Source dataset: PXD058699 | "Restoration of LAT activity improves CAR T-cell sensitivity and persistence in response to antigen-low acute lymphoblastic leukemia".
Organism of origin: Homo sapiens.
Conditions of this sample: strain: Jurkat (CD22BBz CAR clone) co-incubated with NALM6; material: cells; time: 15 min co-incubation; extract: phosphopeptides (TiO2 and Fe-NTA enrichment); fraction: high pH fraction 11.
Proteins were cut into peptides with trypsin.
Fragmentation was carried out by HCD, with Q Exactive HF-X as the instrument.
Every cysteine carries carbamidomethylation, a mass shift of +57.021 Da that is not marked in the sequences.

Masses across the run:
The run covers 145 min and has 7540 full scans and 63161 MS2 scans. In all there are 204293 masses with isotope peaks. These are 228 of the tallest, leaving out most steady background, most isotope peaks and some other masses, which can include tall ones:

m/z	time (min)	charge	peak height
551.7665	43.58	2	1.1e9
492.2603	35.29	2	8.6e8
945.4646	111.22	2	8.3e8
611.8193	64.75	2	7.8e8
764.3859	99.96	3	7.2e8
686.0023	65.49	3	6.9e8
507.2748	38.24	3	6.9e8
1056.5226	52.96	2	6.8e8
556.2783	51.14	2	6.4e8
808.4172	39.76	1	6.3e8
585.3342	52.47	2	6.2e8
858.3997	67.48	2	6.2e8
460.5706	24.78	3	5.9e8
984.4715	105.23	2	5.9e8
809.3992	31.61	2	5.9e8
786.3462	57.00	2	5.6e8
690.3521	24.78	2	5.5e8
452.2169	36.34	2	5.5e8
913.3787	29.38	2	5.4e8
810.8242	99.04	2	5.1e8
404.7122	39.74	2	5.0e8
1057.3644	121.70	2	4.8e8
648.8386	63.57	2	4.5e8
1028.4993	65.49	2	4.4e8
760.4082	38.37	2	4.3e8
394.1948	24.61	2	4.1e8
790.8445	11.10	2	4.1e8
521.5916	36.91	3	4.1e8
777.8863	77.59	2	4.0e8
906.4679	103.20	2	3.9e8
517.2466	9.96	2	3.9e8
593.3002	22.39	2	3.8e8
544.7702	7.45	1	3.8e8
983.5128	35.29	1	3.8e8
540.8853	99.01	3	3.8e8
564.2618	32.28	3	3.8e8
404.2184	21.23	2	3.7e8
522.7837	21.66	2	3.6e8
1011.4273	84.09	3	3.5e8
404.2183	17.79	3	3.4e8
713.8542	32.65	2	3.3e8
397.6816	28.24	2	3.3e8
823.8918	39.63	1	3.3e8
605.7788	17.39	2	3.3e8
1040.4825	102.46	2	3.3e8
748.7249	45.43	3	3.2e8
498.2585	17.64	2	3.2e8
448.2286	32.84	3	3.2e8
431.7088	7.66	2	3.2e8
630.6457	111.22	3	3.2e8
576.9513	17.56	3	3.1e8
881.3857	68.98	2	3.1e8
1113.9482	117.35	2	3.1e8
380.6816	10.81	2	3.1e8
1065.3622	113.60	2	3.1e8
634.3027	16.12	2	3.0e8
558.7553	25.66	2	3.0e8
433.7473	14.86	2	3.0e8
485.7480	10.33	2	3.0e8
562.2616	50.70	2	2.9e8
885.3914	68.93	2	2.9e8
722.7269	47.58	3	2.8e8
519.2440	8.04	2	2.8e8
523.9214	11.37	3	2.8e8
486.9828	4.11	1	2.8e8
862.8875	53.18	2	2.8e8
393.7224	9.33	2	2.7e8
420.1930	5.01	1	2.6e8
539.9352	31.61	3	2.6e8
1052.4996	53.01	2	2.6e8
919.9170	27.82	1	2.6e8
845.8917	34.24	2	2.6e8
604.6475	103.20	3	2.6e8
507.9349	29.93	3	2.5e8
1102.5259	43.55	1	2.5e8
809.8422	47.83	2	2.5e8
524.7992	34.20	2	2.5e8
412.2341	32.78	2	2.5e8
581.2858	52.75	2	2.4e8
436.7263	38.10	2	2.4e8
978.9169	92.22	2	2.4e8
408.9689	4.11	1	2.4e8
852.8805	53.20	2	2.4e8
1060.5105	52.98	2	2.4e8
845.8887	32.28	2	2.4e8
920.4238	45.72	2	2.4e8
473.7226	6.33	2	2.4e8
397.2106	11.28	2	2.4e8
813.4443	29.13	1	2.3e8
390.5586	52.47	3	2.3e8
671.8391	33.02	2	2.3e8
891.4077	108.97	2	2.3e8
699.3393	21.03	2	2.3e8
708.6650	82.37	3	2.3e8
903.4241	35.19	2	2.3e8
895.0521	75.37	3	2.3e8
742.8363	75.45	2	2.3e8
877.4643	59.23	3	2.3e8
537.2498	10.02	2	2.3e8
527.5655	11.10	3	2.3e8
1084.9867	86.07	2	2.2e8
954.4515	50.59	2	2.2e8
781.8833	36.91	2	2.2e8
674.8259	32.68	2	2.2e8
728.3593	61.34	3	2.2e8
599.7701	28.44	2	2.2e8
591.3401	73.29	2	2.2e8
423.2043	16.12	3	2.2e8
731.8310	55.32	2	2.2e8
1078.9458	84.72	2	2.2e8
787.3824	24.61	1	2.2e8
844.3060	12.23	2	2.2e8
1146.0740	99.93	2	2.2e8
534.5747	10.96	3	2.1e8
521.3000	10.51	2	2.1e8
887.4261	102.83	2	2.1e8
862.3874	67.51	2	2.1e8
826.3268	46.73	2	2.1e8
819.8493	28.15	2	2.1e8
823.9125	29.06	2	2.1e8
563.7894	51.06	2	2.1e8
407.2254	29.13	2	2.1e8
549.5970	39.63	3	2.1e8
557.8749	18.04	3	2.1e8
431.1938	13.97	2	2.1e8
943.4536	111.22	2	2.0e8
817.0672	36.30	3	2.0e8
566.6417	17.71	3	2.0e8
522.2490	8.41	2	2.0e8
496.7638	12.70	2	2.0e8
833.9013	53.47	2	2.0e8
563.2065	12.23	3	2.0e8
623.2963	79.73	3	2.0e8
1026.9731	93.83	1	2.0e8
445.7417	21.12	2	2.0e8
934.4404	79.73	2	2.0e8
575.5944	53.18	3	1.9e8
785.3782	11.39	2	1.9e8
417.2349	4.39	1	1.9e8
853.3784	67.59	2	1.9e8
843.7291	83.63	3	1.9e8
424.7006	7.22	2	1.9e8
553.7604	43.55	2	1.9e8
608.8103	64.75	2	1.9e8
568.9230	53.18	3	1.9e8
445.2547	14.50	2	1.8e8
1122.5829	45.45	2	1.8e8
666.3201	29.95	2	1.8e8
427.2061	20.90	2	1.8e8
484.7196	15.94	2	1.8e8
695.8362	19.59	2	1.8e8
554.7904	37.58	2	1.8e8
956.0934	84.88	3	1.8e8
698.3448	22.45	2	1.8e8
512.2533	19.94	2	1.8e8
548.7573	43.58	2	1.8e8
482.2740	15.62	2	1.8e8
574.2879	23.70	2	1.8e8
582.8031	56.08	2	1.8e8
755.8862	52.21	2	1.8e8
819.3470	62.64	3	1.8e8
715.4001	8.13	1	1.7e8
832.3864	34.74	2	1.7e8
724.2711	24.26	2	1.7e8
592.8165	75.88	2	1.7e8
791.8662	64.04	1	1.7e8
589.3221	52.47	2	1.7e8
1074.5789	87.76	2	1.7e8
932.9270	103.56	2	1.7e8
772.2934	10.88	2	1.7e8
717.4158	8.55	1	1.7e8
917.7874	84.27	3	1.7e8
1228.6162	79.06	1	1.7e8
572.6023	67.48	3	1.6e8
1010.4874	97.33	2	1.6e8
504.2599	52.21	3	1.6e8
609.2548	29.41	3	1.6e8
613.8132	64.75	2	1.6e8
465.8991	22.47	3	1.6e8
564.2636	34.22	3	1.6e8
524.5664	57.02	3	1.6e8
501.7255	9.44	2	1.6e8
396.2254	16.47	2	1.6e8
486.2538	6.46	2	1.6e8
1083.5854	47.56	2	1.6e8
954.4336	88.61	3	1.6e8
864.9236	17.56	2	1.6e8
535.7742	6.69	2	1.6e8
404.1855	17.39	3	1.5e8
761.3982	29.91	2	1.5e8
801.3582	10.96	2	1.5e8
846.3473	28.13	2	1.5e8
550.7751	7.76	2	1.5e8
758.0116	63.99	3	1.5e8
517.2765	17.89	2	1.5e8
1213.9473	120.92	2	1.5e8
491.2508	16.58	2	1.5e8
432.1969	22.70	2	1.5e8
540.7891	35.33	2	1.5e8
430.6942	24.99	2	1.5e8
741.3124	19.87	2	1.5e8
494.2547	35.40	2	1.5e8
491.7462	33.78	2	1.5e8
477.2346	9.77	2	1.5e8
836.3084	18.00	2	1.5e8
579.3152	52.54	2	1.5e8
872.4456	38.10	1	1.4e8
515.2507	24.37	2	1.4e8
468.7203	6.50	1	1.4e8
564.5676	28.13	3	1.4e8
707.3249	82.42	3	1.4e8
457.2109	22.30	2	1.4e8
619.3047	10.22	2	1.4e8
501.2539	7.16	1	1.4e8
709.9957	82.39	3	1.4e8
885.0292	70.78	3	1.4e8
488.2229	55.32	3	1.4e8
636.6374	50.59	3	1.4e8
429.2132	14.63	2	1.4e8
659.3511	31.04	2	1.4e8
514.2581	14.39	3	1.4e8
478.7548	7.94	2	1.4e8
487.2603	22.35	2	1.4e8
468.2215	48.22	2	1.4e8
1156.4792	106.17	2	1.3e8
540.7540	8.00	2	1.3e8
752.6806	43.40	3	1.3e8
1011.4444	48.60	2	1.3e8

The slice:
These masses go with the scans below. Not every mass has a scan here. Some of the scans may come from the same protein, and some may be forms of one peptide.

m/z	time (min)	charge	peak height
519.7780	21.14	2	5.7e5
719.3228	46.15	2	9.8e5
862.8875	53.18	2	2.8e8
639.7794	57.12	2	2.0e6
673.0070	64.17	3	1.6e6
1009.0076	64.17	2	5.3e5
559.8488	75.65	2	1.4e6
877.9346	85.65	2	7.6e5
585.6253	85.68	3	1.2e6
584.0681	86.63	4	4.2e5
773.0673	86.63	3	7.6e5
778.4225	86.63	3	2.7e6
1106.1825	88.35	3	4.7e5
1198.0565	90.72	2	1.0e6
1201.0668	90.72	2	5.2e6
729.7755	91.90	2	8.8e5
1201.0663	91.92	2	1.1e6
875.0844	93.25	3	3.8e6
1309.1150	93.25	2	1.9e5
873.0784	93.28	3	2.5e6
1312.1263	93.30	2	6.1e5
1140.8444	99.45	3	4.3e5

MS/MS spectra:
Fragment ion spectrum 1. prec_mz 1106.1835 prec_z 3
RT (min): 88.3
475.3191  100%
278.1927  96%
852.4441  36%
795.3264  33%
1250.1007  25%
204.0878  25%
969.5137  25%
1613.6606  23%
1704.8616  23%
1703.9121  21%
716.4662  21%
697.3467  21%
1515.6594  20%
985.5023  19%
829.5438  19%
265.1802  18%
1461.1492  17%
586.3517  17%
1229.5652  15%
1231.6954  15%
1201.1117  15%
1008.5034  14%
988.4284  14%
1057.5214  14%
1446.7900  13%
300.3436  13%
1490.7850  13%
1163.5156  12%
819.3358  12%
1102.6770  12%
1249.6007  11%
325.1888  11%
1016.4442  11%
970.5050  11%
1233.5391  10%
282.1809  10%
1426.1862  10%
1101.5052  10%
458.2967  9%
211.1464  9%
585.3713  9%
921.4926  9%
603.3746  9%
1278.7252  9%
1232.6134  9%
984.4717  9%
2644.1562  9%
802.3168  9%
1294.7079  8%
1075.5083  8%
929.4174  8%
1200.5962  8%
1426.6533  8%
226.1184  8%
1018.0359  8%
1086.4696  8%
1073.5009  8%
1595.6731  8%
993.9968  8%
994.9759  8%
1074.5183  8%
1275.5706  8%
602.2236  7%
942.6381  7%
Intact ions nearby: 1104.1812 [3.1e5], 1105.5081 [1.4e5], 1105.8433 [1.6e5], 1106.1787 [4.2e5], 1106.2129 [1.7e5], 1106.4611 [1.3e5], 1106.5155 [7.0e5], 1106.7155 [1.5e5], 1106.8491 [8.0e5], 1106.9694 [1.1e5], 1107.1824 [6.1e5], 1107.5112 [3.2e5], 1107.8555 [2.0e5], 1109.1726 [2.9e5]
Identified fragments: 265.1802 y2 +NK[Label:2H(4)], 475.3191 y4 +PL, 603.3746 y5 +Q, 716.4662 y6 +L, 829.5438 y7 +I, 942.6381 y8 +I, 1102.6770 y9 +C, 1231.6954 y10 +E, 1446.7900 y12 +SQ, 852.4441 y14^2 +PC, 993.9968 y17^2 +PGE, 1249.6007 y21^2, 819.3358 b8, 1163.5156 b11 +PK[Label:2H(4)]D, 1613.6606 b15, 458.2967 y4-NH3, 586.3517 y5-NH3, 985.5023 y17-NH3^2, 1200.5962 y21-H3PO4^2, 802.3168 b8-NH3, 1515.6594 b15-H3PO4, 1461.1492 b26-H2O^2, 1073.5009 p-H3PO4^3, 211.1464 internal-LP, 226.1184 internal-QP, 325.1888 internal-PLN, 602.2236 internal-PCSQE, 1250.1007 y21^2+i
Candidate sequences: {"ASDGNCTLPK[Label:2H(4)]DS[Phospho]PGEPCSQECIILQPLNK[Label:2H(4)]": 0.90}

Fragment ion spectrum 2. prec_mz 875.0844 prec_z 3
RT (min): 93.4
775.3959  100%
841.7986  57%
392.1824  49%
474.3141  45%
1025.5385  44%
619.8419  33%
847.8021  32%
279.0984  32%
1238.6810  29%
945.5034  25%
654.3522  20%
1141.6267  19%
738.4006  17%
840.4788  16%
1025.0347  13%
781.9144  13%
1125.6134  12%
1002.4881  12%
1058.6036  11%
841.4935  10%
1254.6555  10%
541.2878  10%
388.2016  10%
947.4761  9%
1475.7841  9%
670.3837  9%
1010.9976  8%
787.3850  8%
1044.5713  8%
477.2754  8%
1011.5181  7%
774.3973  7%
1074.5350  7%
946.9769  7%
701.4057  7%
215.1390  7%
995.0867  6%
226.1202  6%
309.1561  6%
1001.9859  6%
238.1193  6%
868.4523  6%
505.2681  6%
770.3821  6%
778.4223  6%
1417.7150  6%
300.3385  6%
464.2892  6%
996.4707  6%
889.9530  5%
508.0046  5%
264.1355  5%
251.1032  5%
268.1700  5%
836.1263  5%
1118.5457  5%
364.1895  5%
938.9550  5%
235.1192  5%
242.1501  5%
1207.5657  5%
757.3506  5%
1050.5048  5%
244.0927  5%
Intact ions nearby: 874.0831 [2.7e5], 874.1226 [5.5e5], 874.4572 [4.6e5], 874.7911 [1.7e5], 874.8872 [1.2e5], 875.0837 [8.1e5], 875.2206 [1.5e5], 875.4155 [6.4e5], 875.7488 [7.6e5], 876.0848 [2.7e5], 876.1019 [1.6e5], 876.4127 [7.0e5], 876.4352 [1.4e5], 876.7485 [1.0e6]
Identified fragments: 268.1700 y2 +SR[Label:13C(6)], 541.2878 y4 +SW, 775.3959 y6 +PH, 388.2016 y6^2, 945.5034 y8 +AV, 1044.5713 y9 +V, 1141.6267 y10 +P, 1238.6810 y11 +P, 619.8419 y11^2, 787.3850 y14^2 +PAS[Phospho], 279.0984 b2 +YD, 392.1824 b3 +L, 505.2681 b4 +I, 654.3522 y12-H3PO4^2, 1475.7841 y14-H3PO4, 738.4006 y14-H3PO4^2, 781.9144 y15-H3PO4^2, 889.9530 y17-H3PO4^2, 946.9769 y18-H3PO4^2, 1010.9976 y19-H3PO4^2, 251.1032 a2, 364.1895 a3, 477.2754 a4, 235.1192 internal-PH, 242.1501 internal-IQ, 464.2892 internal-PPVAV, 947.4761 y18-H3PO4^2+i
Candidate sequences: {"YDLIQNSESPAS[Phospho]PPVAVPHSWSR[Label:13C(6)]": 0.99}

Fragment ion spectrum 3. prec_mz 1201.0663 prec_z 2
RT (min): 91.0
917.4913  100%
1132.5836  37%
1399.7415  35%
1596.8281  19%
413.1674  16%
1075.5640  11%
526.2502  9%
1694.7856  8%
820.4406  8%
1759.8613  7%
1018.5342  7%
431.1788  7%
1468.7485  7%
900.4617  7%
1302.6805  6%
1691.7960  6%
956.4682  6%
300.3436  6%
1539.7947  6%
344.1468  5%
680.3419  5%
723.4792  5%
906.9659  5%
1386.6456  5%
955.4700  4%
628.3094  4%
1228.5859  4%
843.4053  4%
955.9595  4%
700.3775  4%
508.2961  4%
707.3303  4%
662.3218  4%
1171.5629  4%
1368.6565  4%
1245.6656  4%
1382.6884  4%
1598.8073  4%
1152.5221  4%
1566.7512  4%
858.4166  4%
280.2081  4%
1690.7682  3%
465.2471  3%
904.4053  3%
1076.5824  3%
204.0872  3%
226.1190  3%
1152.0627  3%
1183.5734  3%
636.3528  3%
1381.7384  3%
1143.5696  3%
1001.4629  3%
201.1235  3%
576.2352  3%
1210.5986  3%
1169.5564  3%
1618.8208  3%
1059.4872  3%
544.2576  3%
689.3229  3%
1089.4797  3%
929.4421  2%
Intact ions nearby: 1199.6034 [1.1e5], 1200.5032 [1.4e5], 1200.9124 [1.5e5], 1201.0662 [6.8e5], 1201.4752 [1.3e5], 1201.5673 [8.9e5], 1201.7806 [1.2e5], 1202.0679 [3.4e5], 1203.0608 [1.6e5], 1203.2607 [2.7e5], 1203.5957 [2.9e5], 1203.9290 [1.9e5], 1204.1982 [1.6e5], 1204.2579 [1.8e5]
Identified fragments: 280.2081 y2 +VR[Label:13C(6)], 508.2961 y4 +NN, 636.3528 y5 +Q, 820.4406 y7 +PS, 917.4913 y8 +P, 1018.5342 y9 +T, 1075.5640 y10 +G, 1132.5836 y11 +G, 1245.6656 y12 +L, 1302.6805 y13 +G, 1399.7415 y14 +P, 700.3775 y14^2, 1566.7512 y15 +S[Phospho], 1694.7856 y17 +GA, 929.4421 y18^2 +Y, 344.1468 b3 +DDL, 431.1788 b4 +S, 544.2576 b5 +L, 707.3303 b6 +Y, 900.4617 y8-NH3, 1381.7384 y14-H2O, 1468.7485 y15-H3PO4, 1539.7947 y16-H3PO4, 1596.8281 y17-H3PO4, 413.1674 b4-H2O, 526.2502 b5-H2O, 689.3229 b6-H2O, 904.4053 b9-H3PO4, 1001.4629 b10-H3PO4, 1171.5629 b12-H3PO4, 1228.5859 b13-H3PO4, 1386.6456 b15-H3PO4, 1152.0627 p-H3PO4^2, 201.1235 internal-LS
Candidate sequences: {"DDLSLYGAS[Phospho]PGLGGTPPSQNNVR[Label:13C(6)]": 0.99}

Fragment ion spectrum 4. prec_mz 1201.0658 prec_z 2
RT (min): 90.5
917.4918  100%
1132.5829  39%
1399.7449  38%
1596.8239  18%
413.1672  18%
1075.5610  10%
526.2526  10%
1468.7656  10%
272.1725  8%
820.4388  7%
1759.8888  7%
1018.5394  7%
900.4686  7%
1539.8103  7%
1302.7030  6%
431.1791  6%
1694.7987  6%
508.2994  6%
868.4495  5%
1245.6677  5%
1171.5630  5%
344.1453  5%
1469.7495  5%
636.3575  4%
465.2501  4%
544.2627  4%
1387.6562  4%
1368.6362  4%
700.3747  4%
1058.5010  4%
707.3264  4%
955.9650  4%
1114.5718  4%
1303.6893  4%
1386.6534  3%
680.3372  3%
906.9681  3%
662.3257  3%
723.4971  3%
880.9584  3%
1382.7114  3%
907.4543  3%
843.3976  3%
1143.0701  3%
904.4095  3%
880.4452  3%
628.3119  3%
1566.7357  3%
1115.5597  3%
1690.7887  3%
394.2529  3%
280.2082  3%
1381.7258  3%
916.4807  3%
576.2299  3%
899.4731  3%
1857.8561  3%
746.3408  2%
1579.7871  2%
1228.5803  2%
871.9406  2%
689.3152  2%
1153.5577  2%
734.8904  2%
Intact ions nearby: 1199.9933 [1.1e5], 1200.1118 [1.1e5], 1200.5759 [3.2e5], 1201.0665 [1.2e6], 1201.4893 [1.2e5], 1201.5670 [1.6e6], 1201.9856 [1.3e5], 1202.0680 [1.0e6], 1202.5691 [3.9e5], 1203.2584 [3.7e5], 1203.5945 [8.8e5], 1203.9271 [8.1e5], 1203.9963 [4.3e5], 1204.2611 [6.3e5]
The same precursor as scan 3 and at about the same time. Shared peaks include scan 3's y9, y10, y11, y12, y14, y14^2, y15 and y17.
Identified fragments: 280.2082 y2 +VR[Label:13C(6)], 394.2529 y3 +N, 508.2994 y4 +N, 636.3575 y5 +Q, 820.4388 y7 +PS, 917.4918 y8 +P, 1018.5394 y9 +T, 1075.5610 y10 +G, 1132.5829 y11 +G, 1245.6677 y12 +L, 1399.7449 y14 +PG, 700.3747 y14^2, 1566.7357 y15 +S[Phospho], 1694.7987 y17 +GA, 1857.8561 y18 +Y, 344.1453 b3 +DDL, 431.1791 b4 +S, 544.2627 b5 +L, 707.3264 b6 +Y, 899.4731 y8-H2O, 900.4686 y8-NH3, 1114.5718 y11-H2O, 1115.5597 y11-NH3, 1381.7258 y14-H2O, 1382.7114 y14-NH3, 1468.7656 y15-H3PO4, 734.8904 y15-H3PO4^2, 1539.8103 y16-H3PO4, 1596.8239 y17-H3PO4, 1759.8888 y18-H3PO4, 880.4452 y18-H3PO4^2, 413.1672 b4-H2O, 526.2526 b5-H2O, 689.3152 b6-H2O, 746.3408 b7-H2O, 904.4095 b9-H3PO4, 1171.5630 b12-H3PO4, 1228.5803 b13-H3PO4, 1386.6534 b15-H3PO4, 1387.6562 b15-H3PO4+i
Candidate sequences: {"DDLSLYGAS[Phospho]PGLGGTPPSQNNVR[Label:13C(6)]": 0.99}

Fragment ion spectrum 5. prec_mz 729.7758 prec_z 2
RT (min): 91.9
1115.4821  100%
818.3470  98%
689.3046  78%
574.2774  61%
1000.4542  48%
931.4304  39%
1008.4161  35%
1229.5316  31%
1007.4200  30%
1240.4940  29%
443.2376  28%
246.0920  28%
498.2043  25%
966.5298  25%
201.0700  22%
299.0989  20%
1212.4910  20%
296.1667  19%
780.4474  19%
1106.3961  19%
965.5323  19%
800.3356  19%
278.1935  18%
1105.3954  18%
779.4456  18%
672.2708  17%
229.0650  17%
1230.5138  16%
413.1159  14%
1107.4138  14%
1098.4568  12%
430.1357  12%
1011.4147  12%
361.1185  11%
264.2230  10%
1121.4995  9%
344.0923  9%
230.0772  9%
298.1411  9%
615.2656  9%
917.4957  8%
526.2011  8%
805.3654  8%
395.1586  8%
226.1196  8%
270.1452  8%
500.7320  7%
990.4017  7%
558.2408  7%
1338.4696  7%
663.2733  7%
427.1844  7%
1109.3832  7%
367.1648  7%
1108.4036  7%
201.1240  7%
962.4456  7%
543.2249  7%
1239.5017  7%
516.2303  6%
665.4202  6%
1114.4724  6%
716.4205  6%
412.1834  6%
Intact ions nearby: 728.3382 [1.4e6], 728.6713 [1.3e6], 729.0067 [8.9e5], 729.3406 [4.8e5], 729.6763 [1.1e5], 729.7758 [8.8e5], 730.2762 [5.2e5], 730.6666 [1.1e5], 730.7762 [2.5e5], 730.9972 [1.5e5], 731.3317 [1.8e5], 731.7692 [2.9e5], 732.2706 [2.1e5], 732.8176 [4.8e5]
Identified fragments: 296.1667 y2 +DR[Label:13C(6)], 443.2376 y3 +F, 574.2774 y4 +M, 689.3046 y5 +D, 818.3470 y6 +E, 931.4304 y7 +L, 246.0920 b2 +MN, 361.1185 b3 +D, 800.3356 y6-H2O, 1000.4542 y8-H3PO4, 500.7320 y8-H3PO4^2, 1115.4821 y9-H3PO4, 558.2408 y9-H3PO4^2, 1229.5316 y10-H3PO4, 615.2656 y10-H3PO4^2, 229.0650 b2-NH3, 344.0923 b3-NH3, 430.1357 b4-H3PO4, 543.2249 b5-H3PO4, 672.2708 b6-H3PO4, 230.0772 internal-ND
Candidate sequences: {"MNDS[Phospho]LEDMFDR[Label:13C(6)]": 0.99}

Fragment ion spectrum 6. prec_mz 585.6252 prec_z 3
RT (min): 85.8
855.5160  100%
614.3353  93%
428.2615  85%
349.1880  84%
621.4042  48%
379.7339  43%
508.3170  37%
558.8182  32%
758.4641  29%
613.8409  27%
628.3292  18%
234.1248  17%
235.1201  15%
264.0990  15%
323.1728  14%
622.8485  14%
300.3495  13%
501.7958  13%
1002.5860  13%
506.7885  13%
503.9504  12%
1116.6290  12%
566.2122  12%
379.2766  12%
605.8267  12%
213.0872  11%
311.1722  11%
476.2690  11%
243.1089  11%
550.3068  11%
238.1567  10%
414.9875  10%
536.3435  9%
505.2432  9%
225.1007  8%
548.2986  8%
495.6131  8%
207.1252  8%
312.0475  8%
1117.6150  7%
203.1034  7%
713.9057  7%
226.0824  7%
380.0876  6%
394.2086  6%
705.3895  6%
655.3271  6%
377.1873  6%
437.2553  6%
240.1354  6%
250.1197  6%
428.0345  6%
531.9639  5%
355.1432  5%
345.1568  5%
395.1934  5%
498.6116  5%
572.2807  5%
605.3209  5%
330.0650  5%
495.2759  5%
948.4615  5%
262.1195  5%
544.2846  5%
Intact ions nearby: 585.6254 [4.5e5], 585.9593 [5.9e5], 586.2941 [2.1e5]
Identified fragments: 379.2766 y3 +VVR[Label:13C(6)], 508.3170 y4 +E, 621.4042 y5 +I, 758.4641 y6 +H, 379.7339 y6^2, 855.5160 y7 +P, 428.2615 y7^2, 1002.5860 y8 +F, 501.7958 y8^2, 1116.6290 y9 +N, 558.8182 y9^2, 622.8485 y10^2 +Q, 550.3068 y9-NH3^2, 613.8409 y10-H2O^2, 614.3353 y10-NH3^2, 713.9057 y12-H3PO4^2, 213.0872 b2-H2O, 380.0876 b3-H2O, 203.1034 a2, 207.1252 internal-PH-CO, 234.1248 internal-NF-CO, 235.1201 internal-PH, 243.1089 internal-QN, 262.1195 internal-NF, 495.2759 internal-FPHI
Candidate sequences: {"ETS[Phospho]LQNFPHIEVVR[Label:13C(6)]": 0.85, "ET[Phospho]SLQNFPHIEVVR[Label:13C(6)]": 0.15}

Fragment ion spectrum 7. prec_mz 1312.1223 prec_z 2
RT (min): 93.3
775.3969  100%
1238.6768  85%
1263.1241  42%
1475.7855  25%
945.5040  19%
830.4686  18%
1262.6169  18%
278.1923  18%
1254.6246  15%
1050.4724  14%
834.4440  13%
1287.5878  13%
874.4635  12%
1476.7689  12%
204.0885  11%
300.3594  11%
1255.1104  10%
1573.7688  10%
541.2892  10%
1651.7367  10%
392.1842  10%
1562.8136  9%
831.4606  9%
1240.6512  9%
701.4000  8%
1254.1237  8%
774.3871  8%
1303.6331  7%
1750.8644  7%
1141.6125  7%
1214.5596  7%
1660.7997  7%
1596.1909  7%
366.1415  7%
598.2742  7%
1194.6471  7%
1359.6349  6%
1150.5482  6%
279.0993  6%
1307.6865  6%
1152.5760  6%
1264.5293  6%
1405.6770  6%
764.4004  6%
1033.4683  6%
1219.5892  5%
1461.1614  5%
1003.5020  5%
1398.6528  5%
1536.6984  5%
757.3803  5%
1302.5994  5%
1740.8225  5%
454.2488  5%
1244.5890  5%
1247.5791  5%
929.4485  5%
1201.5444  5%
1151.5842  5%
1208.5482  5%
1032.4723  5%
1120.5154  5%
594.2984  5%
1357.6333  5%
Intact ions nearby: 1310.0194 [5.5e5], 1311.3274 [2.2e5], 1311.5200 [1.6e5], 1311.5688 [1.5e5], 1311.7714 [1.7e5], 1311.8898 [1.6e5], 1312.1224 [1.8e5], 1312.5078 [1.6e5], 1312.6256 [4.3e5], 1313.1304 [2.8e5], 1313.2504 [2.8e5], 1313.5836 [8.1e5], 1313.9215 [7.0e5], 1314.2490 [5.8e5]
The same neutral mass as scan 2, in a different charge state and at about the same time. The peaks in common include scan 2's b2, b3, y4, y6, y8, y10 and y11.
Identified fragments: 454.2488 y3 +WSR[Label:13C(6)], 541.2892 y4 +S, 775.3969 y6 +PH, 874.4635 y7 +V, 945.5040 y8 +A, 1141.6125 y10 +PV, 1238.6768 y11 +P, 1405.6770 y12 +S[Phospho], 1573.7688 y14 +PA, 1660.7997 y15 +S, 279.0993 b2 +YD, 392.1842 b3 +L, 1050.4724 b9, 757.3803 y6-H2O, 1307.6865 y12-H3PO4, 1475.7855 y14-H3PO4, 1562.8136 y15-H3PO4, 1032.4723 b9-H2O, 1201.5444 b11-NH3, 1287.5878 b12-H3PO4, 1750.8644 b17-H3PO4, 1033.4683 b19-NH3^2, 1263.1241 p-H3PO4^2
Candidate sequences: {"YDLIQNSESPAS[Phospho]PPVAVPHSWSR[Label:13C(6)]": 0.99}

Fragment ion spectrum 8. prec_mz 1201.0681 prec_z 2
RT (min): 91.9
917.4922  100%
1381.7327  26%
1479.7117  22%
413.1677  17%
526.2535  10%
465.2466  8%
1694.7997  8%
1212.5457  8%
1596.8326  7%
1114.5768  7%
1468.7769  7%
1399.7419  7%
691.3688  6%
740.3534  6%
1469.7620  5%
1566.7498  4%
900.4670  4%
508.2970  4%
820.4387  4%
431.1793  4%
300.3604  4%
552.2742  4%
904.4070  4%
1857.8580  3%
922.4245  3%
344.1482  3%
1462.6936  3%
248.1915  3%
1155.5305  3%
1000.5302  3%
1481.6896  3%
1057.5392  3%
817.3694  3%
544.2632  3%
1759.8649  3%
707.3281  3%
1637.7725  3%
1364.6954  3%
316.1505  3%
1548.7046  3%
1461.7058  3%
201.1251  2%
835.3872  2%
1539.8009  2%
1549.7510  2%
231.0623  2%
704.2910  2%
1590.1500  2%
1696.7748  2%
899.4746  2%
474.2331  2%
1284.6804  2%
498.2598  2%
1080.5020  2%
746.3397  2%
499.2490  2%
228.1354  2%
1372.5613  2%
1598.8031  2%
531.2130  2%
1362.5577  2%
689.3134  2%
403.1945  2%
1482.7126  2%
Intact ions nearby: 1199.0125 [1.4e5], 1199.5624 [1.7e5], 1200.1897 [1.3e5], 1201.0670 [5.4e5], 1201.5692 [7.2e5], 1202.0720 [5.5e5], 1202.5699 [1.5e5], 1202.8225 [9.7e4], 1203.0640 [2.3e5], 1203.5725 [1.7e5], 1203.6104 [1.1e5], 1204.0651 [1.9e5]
The same precursor as scan 3. A modification may sit on another residue here, which would move the fragments between the two sites. Recurring here: scan 3's b4, b5, b6, y4, y7, y8, y15 and y17.
Identified fragments: 508.2970 y4, 820.4387 y7 +PSQ, 917.4922 y8 +P, 1155.5305 y10 +GT[Phospho], 1212.5457 y11 +G, 1479.7117 y14 +PGL, 740.3534 y14^2, 1566.7498 y15 +S, 1637.7725 y16 +A, 1694.7997 y17 +G, 1857.8580 y18 +Y, 231.0623 b2 +DD, 344.1482 b3 +L, 431.1793 b4 +S, 544.2632 b5 +L, 707.3281 b6 +Y, 835.3872 b8 +GA, 922.4245 b9 +S, 899.4746 y8-H2O, 900.4670 y8-NH3, 1000.5302 y9-H3PO4, 1080.5020 y9-H2O, 1057.5392 y10-H3PO4, 1114.5768 y11-H3PO4, 1284.6804 y13-H3PO4, 1381.7327 y14-H3PO4, 1461.7058 y14-H2O, 1462.6936 y14-NH3, 691.3688 y14-H3PO4^2, 1468.7769 y15-H3PO4, 1539.8009 y16-H3PO4, 1596.8326 y17-H3PO4, 413.1677 b4-H2O, 526.2535 b5-H2O, 689.3134 b6-H2O, 746.3397 b7-H2O, 817.3694 b8-H2O, 904.4070 b9-H2O, 316.1505 a3, 201.1251 internal-LS, 228.1354 internal-GLG
Candidate sequences: {"DDLSLYGASPGLGGT[Phospho]PPSQNNVR[Label:13C(6)]": 0.99}

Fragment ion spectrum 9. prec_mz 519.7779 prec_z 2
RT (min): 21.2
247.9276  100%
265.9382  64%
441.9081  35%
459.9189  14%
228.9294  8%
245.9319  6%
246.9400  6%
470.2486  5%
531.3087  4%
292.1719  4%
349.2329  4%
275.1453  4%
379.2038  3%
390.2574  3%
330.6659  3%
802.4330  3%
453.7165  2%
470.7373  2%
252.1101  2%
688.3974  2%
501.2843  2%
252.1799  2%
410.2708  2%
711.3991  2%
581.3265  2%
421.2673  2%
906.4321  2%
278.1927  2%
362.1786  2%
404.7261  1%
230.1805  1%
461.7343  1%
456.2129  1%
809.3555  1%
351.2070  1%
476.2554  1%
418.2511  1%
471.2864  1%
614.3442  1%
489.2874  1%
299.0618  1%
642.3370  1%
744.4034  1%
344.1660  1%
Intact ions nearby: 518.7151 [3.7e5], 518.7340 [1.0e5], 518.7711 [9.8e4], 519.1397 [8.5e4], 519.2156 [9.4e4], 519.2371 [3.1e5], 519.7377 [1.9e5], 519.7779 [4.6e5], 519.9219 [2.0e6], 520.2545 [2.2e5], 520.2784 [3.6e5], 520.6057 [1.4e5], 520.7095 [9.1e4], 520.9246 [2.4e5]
Identified fragments: 531.3087 y5, 906.4321 y8 +PPT[Phospho], 453.7165 y8^2, 230.1805 b2 +K[Label:2H(4)]P, 614.3442 y6-H3PO4, 711.3991 y7-H3PO4, 404.7261 y8-H3PO4^2, 410.2708 b4-H3PO4
Candidate sequences: {"K[Label:2H(4)]PPT[Phospho]PGPEK[Label:2H(4)]": 0.60, "something else": 0.40}

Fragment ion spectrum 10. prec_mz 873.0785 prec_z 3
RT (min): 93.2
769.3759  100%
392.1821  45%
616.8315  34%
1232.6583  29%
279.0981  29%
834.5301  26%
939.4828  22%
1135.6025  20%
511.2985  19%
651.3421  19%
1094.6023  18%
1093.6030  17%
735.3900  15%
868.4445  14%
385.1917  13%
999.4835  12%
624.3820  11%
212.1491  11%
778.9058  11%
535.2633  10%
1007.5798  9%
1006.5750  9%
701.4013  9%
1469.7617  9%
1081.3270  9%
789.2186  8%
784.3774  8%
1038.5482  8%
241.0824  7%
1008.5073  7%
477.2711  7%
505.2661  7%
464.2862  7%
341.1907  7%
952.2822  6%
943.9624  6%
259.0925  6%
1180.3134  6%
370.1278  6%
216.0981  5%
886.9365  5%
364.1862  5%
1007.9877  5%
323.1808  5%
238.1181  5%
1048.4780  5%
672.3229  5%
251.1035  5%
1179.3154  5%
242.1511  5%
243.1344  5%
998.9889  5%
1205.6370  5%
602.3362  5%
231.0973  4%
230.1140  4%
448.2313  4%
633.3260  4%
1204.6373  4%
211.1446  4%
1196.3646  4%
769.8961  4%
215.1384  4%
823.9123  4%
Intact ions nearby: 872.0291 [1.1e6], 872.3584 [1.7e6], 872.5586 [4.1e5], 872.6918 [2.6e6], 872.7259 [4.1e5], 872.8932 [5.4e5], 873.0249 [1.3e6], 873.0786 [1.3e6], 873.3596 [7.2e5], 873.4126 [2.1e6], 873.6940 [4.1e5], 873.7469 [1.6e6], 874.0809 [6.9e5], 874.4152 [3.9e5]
Against scan 7, this peptide measures about 6.02 Da lighter. Recurring here: scan 7's b2 and b3. Moved by the same mass: that scan's y3 to 448.2313, y4 to 535.2633, y6 to 769.3759, y7 to 868.4445, y8 to 939.4828.
Identified fragments: 448.2313 y3 +WSR, 535.2633 y4 +S, 672.3229 y5 +H, 769.3759 y6 +P, 385.1917 y6^2, 868.4445 y7 +V, 939.4828 y8 +A, 1038.5482 y9 +V, 1135.6025 y10 +P, 1232.6583 y11 +P, 616.8315 y11^2, 784.3774 y14^2 +PAS[Phospho], 279.0981 b2 +YD, 392.1821 b3 +L, 505.2661 b4 +I, 633.3260 b5 +Q, 651.3421 y12-H3PO4^2, 1469.7617 y14-H3PO4, 735.3900 y14-H3PO4^2, 778.9058 y15-H3PO4^2, 886.9365 y17-H3PO4^2, 943.9624 y18-H3PO4^2, 1007.9877 y19-H3PO4^2, 251.1035 a2, 364.1862 a3, 477.2711 a4, 242.1511 internal-IQ, 464.2862 internal-PPVAV
Candidate sequences: {"YDLIQNSESPAS[Phospho]PPVAVPHSWSR": 0.99}

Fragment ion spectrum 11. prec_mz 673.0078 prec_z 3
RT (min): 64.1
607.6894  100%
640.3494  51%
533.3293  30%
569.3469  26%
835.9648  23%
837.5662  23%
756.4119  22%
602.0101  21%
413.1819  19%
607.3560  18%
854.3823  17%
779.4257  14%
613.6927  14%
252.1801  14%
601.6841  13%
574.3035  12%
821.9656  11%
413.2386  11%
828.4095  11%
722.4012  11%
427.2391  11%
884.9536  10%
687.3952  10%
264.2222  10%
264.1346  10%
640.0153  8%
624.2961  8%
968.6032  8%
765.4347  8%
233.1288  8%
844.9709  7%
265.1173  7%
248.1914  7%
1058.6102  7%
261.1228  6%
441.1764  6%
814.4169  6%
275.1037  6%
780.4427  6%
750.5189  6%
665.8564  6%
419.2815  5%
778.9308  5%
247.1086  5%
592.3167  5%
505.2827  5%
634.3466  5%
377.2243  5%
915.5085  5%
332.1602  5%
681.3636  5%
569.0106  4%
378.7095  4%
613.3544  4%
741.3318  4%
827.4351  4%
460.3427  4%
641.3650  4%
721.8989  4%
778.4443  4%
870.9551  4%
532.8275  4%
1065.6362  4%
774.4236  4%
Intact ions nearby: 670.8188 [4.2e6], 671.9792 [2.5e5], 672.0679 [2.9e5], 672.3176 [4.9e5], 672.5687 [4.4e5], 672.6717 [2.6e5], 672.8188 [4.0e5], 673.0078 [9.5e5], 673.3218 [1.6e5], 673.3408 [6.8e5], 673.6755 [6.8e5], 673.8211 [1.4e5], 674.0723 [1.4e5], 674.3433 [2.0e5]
Identified fragments: 264.2222 y2 +LK[Label:2H(4)], 460.3427 y4 +PV, 750.5189 y6 +QR[Label:13C(6)], 837.5662 y7 +S, 419.2815 y7^2, 968.6032 y8 +M, 1065.6362 y9 +P, 533.3293 y9^2, 377.2243 b3 +DVR[Label:13C(6)], 505.2827 b4 +Q, 574.3035 b5-H3PO4, 687.3952 b6-H3PO4, 854.3823 b7-H3PO4, 828.4095 b14-H3PO4^2, 884.9536 b15-H3PO4^2, 640.3494 p-H3PO4^3
Candidate sequences: {"DVR[Label:13C(6)]QS[Phospho]LS[Phospho]PMSQR[Label:13C(6)]PVLK[Label:2H(4)]": 0.99}

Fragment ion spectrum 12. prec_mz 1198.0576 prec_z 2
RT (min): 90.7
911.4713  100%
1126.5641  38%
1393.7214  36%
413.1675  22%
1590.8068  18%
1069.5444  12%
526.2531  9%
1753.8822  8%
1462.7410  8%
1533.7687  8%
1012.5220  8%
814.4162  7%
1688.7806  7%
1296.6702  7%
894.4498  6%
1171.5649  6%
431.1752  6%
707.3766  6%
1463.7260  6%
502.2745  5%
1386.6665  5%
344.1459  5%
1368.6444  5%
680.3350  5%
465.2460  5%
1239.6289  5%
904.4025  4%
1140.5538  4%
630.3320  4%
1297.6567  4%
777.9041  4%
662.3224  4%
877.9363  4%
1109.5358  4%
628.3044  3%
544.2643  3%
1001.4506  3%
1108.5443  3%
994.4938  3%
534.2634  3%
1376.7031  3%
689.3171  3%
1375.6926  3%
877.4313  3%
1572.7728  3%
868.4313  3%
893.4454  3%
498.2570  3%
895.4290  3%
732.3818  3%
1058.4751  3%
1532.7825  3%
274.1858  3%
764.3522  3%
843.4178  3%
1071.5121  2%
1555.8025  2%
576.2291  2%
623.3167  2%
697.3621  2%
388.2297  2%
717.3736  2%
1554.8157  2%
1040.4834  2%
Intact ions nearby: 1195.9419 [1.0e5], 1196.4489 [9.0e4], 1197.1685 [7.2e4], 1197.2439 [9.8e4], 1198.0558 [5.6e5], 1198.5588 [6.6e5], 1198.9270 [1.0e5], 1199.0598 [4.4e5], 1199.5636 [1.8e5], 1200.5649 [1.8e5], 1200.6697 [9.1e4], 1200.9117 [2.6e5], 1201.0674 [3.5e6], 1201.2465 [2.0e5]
Compared with scan 4, this peptide measures about 6.02 Da lighter. Recurring here: scan 4's b3, b4 and b5. Shifted by that mass: scan 4's y2 to 274.1858, y3 to 388.2297, y4 to 502.2745, y5 to 630.3320, y7 to 814.4162.
Identified fragments: 274.1858 y2 +VR, 388.2297 y3 +N, 502.2745 y4 +N, 630.3320 y5 +Q, 717.3736 y6 +S, 814.4162 y7 +P, 911.4713 y8 +P, 1012.5220 y9 +T, 1069.5444 y10 +G, 1126.5641 y11 +G, 1239.6289 y12 +L, 1296.6702 y13 +G, 1393.7214 y14 +P, 697.3621 y14^2, 1688.7806 y17 +GAS[Phospho], 1140.5538 y22^2, 344.1459 b3 +DDL, 431.1752 b4 +S, 544.2643 b5 +L, 764.3522 b7 +YG, 893.4454 y8-H2O, 894.4498 y8-NH3, 994.4938 y9-H2O, 1108.5443 y11-H2O, 1109.5358 y11-NH3, 1375.6926 y14-H2O, 1376.7031 y14-NH3, 1462.7410 y15-H3PO4, 1533.7687 y16-H3PO4, 1590.8068 y17-H3PO4, 1753.8822 y18-H3PO4, 877.4313 y18-H3PO4^2, 413.1675 b4-H2O, 526.2531 b5-H2O, 689.3171 b6-H2O, 904.4025 b9-H3PO4, 1001.4506 b10-H3PO4, 1058.4751 b11-H3PO4, 1171.5649 b12-H3PO4, 1386.6665 b15-H3PO4, 877.9363 y18-H3PO4^2+i
Candidate sequences: {"DDLSLYGAS[Phospho]PGLGGTPPSQNNVR": 0.99}

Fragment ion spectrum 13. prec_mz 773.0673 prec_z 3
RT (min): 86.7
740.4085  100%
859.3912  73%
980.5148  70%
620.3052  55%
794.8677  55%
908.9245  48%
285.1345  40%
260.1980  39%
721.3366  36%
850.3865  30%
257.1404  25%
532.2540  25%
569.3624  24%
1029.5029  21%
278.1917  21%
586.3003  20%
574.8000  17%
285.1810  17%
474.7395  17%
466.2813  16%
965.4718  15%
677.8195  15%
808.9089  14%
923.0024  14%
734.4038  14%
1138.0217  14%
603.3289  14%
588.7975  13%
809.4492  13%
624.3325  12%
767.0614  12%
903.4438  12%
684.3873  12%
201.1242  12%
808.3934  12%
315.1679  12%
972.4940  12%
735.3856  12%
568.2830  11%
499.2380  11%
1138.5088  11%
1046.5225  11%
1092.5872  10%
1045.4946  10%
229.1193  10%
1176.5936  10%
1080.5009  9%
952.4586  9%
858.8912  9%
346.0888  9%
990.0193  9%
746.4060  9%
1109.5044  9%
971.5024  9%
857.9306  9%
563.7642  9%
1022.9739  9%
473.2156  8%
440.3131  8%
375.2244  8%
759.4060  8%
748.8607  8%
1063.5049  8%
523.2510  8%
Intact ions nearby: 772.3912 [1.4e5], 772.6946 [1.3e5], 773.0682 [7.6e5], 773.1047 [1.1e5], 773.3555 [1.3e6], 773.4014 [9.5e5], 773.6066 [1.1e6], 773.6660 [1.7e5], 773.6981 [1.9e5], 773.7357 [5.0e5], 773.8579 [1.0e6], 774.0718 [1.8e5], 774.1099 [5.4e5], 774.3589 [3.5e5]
Identified fragments: 260.1980 y2 +IK, 375.2244 y3 +D, 603.3289 y5 +LD, 1046.5225 y9, 808.3934 b13^2, 857.9306 b14^2 +V, 1029.5029 b17^2 +LDD, 473.2156 y4-NH3, 586.3003 y5-NH3, 684.3873 y6-H2O, 1045.4946 y17-NH3^2, 466.2813 b8-H3PO4^2, 759.4060 b13-H3PO4^2, 923.0024 b16-H3PO4^2, 980.5148 b17-H3PO4^2, 740.4085 p-H3PO4^3, 767.0614 p-H2O^3
Candidate sequences: {"IPLRPRES[Phospho]LETENVLDDIK": 0.85, "something else": 0.15}

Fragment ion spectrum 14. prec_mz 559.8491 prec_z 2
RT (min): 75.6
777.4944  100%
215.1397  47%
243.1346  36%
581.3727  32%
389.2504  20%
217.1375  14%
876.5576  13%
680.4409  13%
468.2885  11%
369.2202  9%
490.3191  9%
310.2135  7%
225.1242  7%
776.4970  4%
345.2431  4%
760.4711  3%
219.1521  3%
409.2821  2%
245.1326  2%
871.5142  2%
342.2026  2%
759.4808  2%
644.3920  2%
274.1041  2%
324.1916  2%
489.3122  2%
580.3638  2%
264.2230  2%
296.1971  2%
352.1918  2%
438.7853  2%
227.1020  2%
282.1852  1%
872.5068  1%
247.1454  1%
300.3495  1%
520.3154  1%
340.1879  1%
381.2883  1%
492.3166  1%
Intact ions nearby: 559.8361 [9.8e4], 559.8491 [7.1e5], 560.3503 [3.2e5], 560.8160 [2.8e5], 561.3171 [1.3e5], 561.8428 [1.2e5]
Identified fragments: 282.1852 y2 +TR[Label:13C(6)], 369.2202 y3 +S, 468.2885 y4 +V, 581.3727 y5 +L, 680.4409 y6 +V, 777.4944 y7 +P, 389.2504 y7^2, 876.5576 y8 +V, 438.7853 y8^2, 243.1346 b2 +EI, 342.2026 b3 +V, 352.1918 y3-NH3, 759.4808 y7-H2O, 760.4711 y7-NH3, 225.1242 b2-H2O, 324.1916 b3-H2O, 520.3154 b5-H2O, 215.1397 a2, 296.1971 internal-VPV, 310.2135 internal-IVP, 409.2821 internal-IVPV
Candidate sequences: {"EIVPVLVSTR[Label:13C(6)]": 0.99}

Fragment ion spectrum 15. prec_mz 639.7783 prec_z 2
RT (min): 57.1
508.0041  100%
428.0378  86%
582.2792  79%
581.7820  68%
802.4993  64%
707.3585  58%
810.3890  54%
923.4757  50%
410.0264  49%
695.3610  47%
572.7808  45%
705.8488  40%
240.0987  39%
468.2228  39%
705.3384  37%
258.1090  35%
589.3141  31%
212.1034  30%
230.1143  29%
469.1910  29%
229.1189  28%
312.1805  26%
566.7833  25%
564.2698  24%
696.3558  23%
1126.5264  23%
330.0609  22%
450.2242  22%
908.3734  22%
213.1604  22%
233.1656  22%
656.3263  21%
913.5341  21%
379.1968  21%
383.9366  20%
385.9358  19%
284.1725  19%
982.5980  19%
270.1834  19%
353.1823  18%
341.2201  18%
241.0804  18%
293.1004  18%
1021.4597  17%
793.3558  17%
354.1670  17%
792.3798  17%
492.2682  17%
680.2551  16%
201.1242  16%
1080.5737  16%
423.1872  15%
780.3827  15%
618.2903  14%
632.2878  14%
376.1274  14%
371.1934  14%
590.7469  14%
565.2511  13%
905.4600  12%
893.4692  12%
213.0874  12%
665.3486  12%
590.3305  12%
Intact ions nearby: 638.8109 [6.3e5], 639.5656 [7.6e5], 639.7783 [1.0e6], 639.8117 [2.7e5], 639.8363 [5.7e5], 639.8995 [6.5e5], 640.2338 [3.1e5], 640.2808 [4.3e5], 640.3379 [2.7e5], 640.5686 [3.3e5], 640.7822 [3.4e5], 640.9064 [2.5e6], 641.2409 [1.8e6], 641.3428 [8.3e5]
Identified fragments: 312.1805 y2 +MR[Label:13C(6)], 680.2551 y5 +NS[Phospho]S, 908.3734 y7 +DL, 1021.4597 y8 +L, 258.1090 b2 +QE, 371.1934 b3 +L, 695.3610 y6-H3PO4, 810.3890 y7-H3PO4, 923.4757 y8-H3PO4, 240.0987 b2-H2O, 241.0804 b2-NH3, 353.1823 b3-H2O, 354.1670 b3-NH3, 469.1910 b4-NH3, 582.2792 b5-NH3, 230.1143 a2
Candidate sequences: {"QELDLNS[Phospho]SMR[Label:13C(6)]": 0.95}

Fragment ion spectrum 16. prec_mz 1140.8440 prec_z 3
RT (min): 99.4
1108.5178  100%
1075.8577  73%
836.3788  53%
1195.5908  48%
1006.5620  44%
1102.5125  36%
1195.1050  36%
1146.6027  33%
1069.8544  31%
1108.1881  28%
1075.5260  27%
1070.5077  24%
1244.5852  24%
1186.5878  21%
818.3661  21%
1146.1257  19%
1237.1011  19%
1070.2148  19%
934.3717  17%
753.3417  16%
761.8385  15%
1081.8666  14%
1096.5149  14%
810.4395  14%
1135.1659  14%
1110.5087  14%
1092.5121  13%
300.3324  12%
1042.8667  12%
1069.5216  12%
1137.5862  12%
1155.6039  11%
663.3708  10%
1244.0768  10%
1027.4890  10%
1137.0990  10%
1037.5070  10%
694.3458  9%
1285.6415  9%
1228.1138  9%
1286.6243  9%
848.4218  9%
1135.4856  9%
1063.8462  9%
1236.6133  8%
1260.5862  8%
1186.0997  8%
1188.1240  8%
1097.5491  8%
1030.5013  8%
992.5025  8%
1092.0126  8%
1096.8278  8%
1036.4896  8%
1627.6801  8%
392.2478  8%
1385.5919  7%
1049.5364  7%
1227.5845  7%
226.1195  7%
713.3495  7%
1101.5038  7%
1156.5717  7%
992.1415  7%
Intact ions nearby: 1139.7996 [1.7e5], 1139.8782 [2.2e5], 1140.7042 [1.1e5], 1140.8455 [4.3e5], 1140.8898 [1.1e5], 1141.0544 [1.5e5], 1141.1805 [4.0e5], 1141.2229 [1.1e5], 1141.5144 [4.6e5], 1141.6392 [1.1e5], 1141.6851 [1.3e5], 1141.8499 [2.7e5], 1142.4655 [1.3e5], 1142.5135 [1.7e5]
Identified fragments: 663.3708 y7, 810.4395 y8 +F, 1006.5620 y10 +PV, 1260.5862 y12 +SS[Phospho], 1244.0768 y22^2, 753.3417 b7, 934.3717 b8 +T[Phospho], 1627.6801 b14, 848.4218 y16-H3PO4^2, 1195.1050 y22-H3PO4^2, 836.3788 b8-H3PO4, 1030.5013 b10-H3PO4, 1108.1881 p-H3PO4^3, 1135.1659 p-NH3^3, 694.3458 internal-PPQEEL, 1108.5178 p-H3PO4^3+i, 1244.5852 y22^2+i
Candidate sequences: {"FSDSTSKT[Phospho]PPQEELPT[Phospho]RVSS[Phospho]PVFGATSSIK": 0.30, "FS[Phospho]DSTSKTPPQEELPT[Phospho]RVS[Phospho]SPVFGATSSIK": 0.15, "FSDS[Phospho]TSKTPPQEELPT[Phospho]RVS[Phospho]SPVFGATSSIK": 0.15, "FSDSTSKT[Phospho]PPQEELPTRVS[Phospho]S[Phospho]PVFGATSSIK": 0.10, "something else": 0.30}

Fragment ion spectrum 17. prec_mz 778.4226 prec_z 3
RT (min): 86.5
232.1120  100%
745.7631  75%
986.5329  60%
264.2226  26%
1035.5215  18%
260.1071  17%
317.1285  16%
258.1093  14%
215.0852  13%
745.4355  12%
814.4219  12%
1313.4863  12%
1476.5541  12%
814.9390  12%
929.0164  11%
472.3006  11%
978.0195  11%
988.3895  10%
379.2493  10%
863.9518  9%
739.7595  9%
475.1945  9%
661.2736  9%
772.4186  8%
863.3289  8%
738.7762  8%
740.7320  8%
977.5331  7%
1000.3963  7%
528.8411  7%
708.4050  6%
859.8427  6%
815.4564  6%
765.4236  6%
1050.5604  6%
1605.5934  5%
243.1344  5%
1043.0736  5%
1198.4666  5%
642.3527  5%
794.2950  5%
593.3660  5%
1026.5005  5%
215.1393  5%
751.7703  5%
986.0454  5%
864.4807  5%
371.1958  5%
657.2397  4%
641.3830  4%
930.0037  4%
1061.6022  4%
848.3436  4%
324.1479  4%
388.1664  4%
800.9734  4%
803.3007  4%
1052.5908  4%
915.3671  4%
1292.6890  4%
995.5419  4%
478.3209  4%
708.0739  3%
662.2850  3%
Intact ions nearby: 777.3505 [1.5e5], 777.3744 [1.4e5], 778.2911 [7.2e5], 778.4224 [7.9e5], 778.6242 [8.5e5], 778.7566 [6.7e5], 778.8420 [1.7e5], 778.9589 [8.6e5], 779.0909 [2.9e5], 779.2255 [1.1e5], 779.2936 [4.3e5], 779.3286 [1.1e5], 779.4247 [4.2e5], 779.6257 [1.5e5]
Identified fragments: 264.2226 y2 +IK[Label:2H(4)], 379.2493 y3 +D, 1050.5604 y9, 1292.6890 y11 +LE, 740.7320 y18^3, 642.3527 b10^2, 814.4219 b13^2 +TEN, 863.9518 b14^2 +V, 978.0195 b16^2 +LD, 1035.5215 b17^2 +D, 1061.6022 y18-H3PO4^2, 472.3006 b8-H3PO4^2, 528.8411 b9-H3PO4^2, 593.3660 b10-H3PO4^2, 708.4050 b12-H3PO4^2, 765.4236 b13-H3PO4^2, 929.0164 b16-H3PO4^2, 986.5329 b17-H3PO4^2, 1043.0736 b18-H3PO4^2, 745.7631 p-H3PO4^3, 772.4186 p-H2O^3, 215.1393 internal-LE-CO, 243.1344 internal-LE
Candidate sequences: {"IPLR[Label:13C(6)]PR[Label:13C(6)]ES[Phospho]LETENVLDDIK[Label:2H(4)]": 0.99}

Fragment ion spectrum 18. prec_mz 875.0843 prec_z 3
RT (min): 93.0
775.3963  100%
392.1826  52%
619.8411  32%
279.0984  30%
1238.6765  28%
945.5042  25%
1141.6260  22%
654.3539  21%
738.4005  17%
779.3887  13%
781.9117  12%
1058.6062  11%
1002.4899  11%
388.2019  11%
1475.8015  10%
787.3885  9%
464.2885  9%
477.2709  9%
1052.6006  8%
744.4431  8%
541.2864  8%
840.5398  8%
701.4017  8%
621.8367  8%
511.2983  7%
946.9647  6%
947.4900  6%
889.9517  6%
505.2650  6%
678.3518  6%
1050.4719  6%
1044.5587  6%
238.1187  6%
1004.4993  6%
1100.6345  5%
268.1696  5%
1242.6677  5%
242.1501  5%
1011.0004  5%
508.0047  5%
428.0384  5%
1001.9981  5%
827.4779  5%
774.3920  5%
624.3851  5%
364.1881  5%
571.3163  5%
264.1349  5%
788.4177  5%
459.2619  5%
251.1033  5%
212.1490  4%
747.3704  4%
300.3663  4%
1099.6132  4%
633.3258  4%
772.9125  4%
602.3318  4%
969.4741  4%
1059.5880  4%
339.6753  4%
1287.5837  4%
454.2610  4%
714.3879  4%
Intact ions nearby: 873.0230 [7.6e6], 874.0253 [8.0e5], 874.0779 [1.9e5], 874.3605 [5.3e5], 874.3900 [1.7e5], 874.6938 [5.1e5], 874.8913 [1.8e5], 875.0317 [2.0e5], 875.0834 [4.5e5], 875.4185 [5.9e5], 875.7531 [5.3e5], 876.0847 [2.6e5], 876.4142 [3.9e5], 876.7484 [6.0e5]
Same precursor as scan 2 and at about the same time. The peaks in common include that scan's y4, y6, y6^2, y8, y10, y11, y11^2 and y14^2.
Identified fragments: 268.1696 y2 +SR[Label:13C(6)], 541.2864 y4 +SW, 339.6753 y5^2 +H, 775.3963 y6 +P, 388.2019 y6^2, 945.5042 y8 +AV, 1141.6260 y10 +PV, 571.3163 y10^2, 1238.6765 y11 +P, 619.8411 y11^2, 787.3885 y14^2 +PAS[Phospho], 279.0984 b2 +YD, 392.1826 b3 +L, 505.2650 b4 +I, 633.3258 b5 +Q, 747.3704 b6 +N, 1050.4719 b9 +SES, 654.3539 y12-H3PO4^2, 1475.8015 y14-H3PO4, 738.4005 y14-H3PO4^2, 781.9117 y15-H3PO4^2, 889.9517 y17-H3PO4^2, 946.9647 y18-H3PO4^2, 1011.0004 y19-H3PO4^2, 1287.5837 b12-H3PO4, 251.1033 a2, 364.1881 a3, 477.2709 a4, 242.1501 internal-IQ, 464.2885 internal-PPVAV
Candidate sequences: {"YDLIQNSESPAS[Phospho]PPVAVPHSWSR[Label:13C(6)]": 0.99}

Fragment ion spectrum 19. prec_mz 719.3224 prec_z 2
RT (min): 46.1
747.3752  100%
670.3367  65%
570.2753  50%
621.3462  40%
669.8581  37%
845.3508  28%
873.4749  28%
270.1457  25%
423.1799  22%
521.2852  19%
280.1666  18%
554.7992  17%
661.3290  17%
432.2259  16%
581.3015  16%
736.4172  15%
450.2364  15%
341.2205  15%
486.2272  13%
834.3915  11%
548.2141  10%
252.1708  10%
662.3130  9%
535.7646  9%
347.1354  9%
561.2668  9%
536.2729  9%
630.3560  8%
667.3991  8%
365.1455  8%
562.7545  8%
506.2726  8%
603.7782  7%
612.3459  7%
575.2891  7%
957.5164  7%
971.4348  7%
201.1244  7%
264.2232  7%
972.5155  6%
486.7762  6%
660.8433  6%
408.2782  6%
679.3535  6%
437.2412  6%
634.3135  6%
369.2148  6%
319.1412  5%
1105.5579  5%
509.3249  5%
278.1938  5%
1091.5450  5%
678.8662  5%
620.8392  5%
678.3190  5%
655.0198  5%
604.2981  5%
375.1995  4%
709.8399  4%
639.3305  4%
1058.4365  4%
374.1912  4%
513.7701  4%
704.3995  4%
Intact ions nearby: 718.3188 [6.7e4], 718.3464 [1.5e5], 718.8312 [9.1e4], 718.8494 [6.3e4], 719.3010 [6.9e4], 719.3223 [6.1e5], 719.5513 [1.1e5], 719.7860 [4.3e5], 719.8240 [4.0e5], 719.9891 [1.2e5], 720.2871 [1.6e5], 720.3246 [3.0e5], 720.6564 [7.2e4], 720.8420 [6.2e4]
Identified fragments: 264.2232 y2 +LK[Label:2H(4)], 408.2782 y4 +GS, 509.3249 y5 +T, 667.3991 y7 +GT, 834.3915 y8 +S[Phospho], 486.2272 y9^2 +H, 535.7646 y10^2 +V, 201.1244 b2 +SL, 736.4172 y8-H3PO4, 873.4749 y9-H3PO4, 437.2412 y9-H3PO4^2, 486.7762 y10-H3PO4^2, 570.2753 y11-H3PO4^2, 270.1457 b3-H3PO4, 369.2148 b4-H3PO4, 506.2726 b5-H3PO4, 670.3367 p-H3PO4^2
Candidate sequences: {"SLS[Phospho]VHS[Phospho]GTTGSLK[Label:2H(4)]": 0.98}

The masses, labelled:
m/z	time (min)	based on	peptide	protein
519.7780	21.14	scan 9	K[Label:2H(4)]PPT[Phospho]PGPEK[Label:2H(4)] (uncertain)	C15orf39, if the peptide is right
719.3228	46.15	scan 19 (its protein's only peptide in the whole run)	SLS[Phospho]VHS[Phospho]GTTGSLK[Label:2H(4)]	STYX (rests on one peptide)
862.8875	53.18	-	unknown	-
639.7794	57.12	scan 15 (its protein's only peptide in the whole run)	QELDLNS[Phospho]SMR[Label:13C(6)]	PALS1 (rests on one peptide)
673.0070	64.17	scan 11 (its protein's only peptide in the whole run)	DVR[Label:13C(6)]QS[Phospho]LS[Phospho]PMSQR[Label:13C(6)]PVLK[Label:2H(4)]	DIAPH3 (rests on one peptide)
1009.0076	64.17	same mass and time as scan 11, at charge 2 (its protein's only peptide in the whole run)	DVR[Label:13C(6)]QS[Phospho]LS[Phospho]PMSQR[Label:13C(6)]PVLK[Label:2H(4)]	DIAPH3 (rests on one peptide)
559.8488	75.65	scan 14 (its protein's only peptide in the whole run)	EIVPVLVSTR[Label:13C(6)]	ACAT2 (rests on one peptide)
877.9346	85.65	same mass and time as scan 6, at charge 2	ETS[Phospho]LQNFPHIEVVR[Label:13C(6)] (site uncertain)	RBBP8
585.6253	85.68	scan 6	ETS[Phospho]LQNFPHIEVVR[Label:13C(6)] (site uncertain)	RBBP8
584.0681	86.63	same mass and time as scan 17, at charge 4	IPLR[Label:13C(6)]PR[Label:13C(6)]ES[Phospho]LETENVLDDIK[Label:2H(4)]	RBBP8
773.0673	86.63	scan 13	IPLRPRES[Phospho]LETENVLDDIK	RBBP8
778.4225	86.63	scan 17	IPLR[Label:13C(6)]PR[Label:13C(6)]ES[Phospho]LETENVLDDIK[Label:2H(4)]	RBBP8
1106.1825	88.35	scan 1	ASDGNCTLPK[Label:2H(4)]DS[Phospho]PGEPCSQECIILQPLNK[Label:2H(4)]	RBBP8
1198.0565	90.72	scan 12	DDLSLYGAS[Phospho]PGLGGTPPSQNNVR	C15orf39
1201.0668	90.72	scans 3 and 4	DDLSLYGAS[Phospho]PGLGGTPPSQNNVR[Label:13C(6)]	C15orf39
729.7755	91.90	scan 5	MNDS[Phospho]LEDMFDR[Label:13C(6)]	RBBP8
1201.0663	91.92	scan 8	DDLSLYGASPGLGGT[Phospho]PPSQNNVR[Label:13C(6)]	C15orf39
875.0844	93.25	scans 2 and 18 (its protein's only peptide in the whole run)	YDLIQNSESPAS[Phospho]PPVAVPHSWSR[Label:13C(6)]	TNRC6C (rests on one peptide)
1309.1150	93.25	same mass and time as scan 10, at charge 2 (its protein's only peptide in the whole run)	YDLIQNSESPAS[Phospho]PPVAVPHSWSR	TNRC6C (rests on one peptide)
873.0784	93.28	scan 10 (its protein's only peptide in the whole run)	YDLIQNSESPAS[Phospho]PPVAVPHSWSR	TNRC6C (rests on one peptide)
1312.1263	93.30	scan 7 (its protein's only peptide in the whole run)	YDLIQNSESPAS[Phospho]PPVAVPHSWSR[Label:13C(6)]	TNRC6C (rests on one peptide)
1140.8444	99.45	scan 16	FSDSTSKT[Phospho]PPQEELPT[Phospho]RVSS[Phospho]PVFGATSSIK (only a guess)	RBBP8, if the peptide is right

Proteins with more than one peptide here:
- Scans 1, 5, 6, 13 and 17: 4 peptides of DNA endonuclease RBBP8 (RBBP8, Q99708). These scans cover residues 538-566, 586-604, 720-730 and 787-800 of its 897 residues. Scan 16 may belong here too.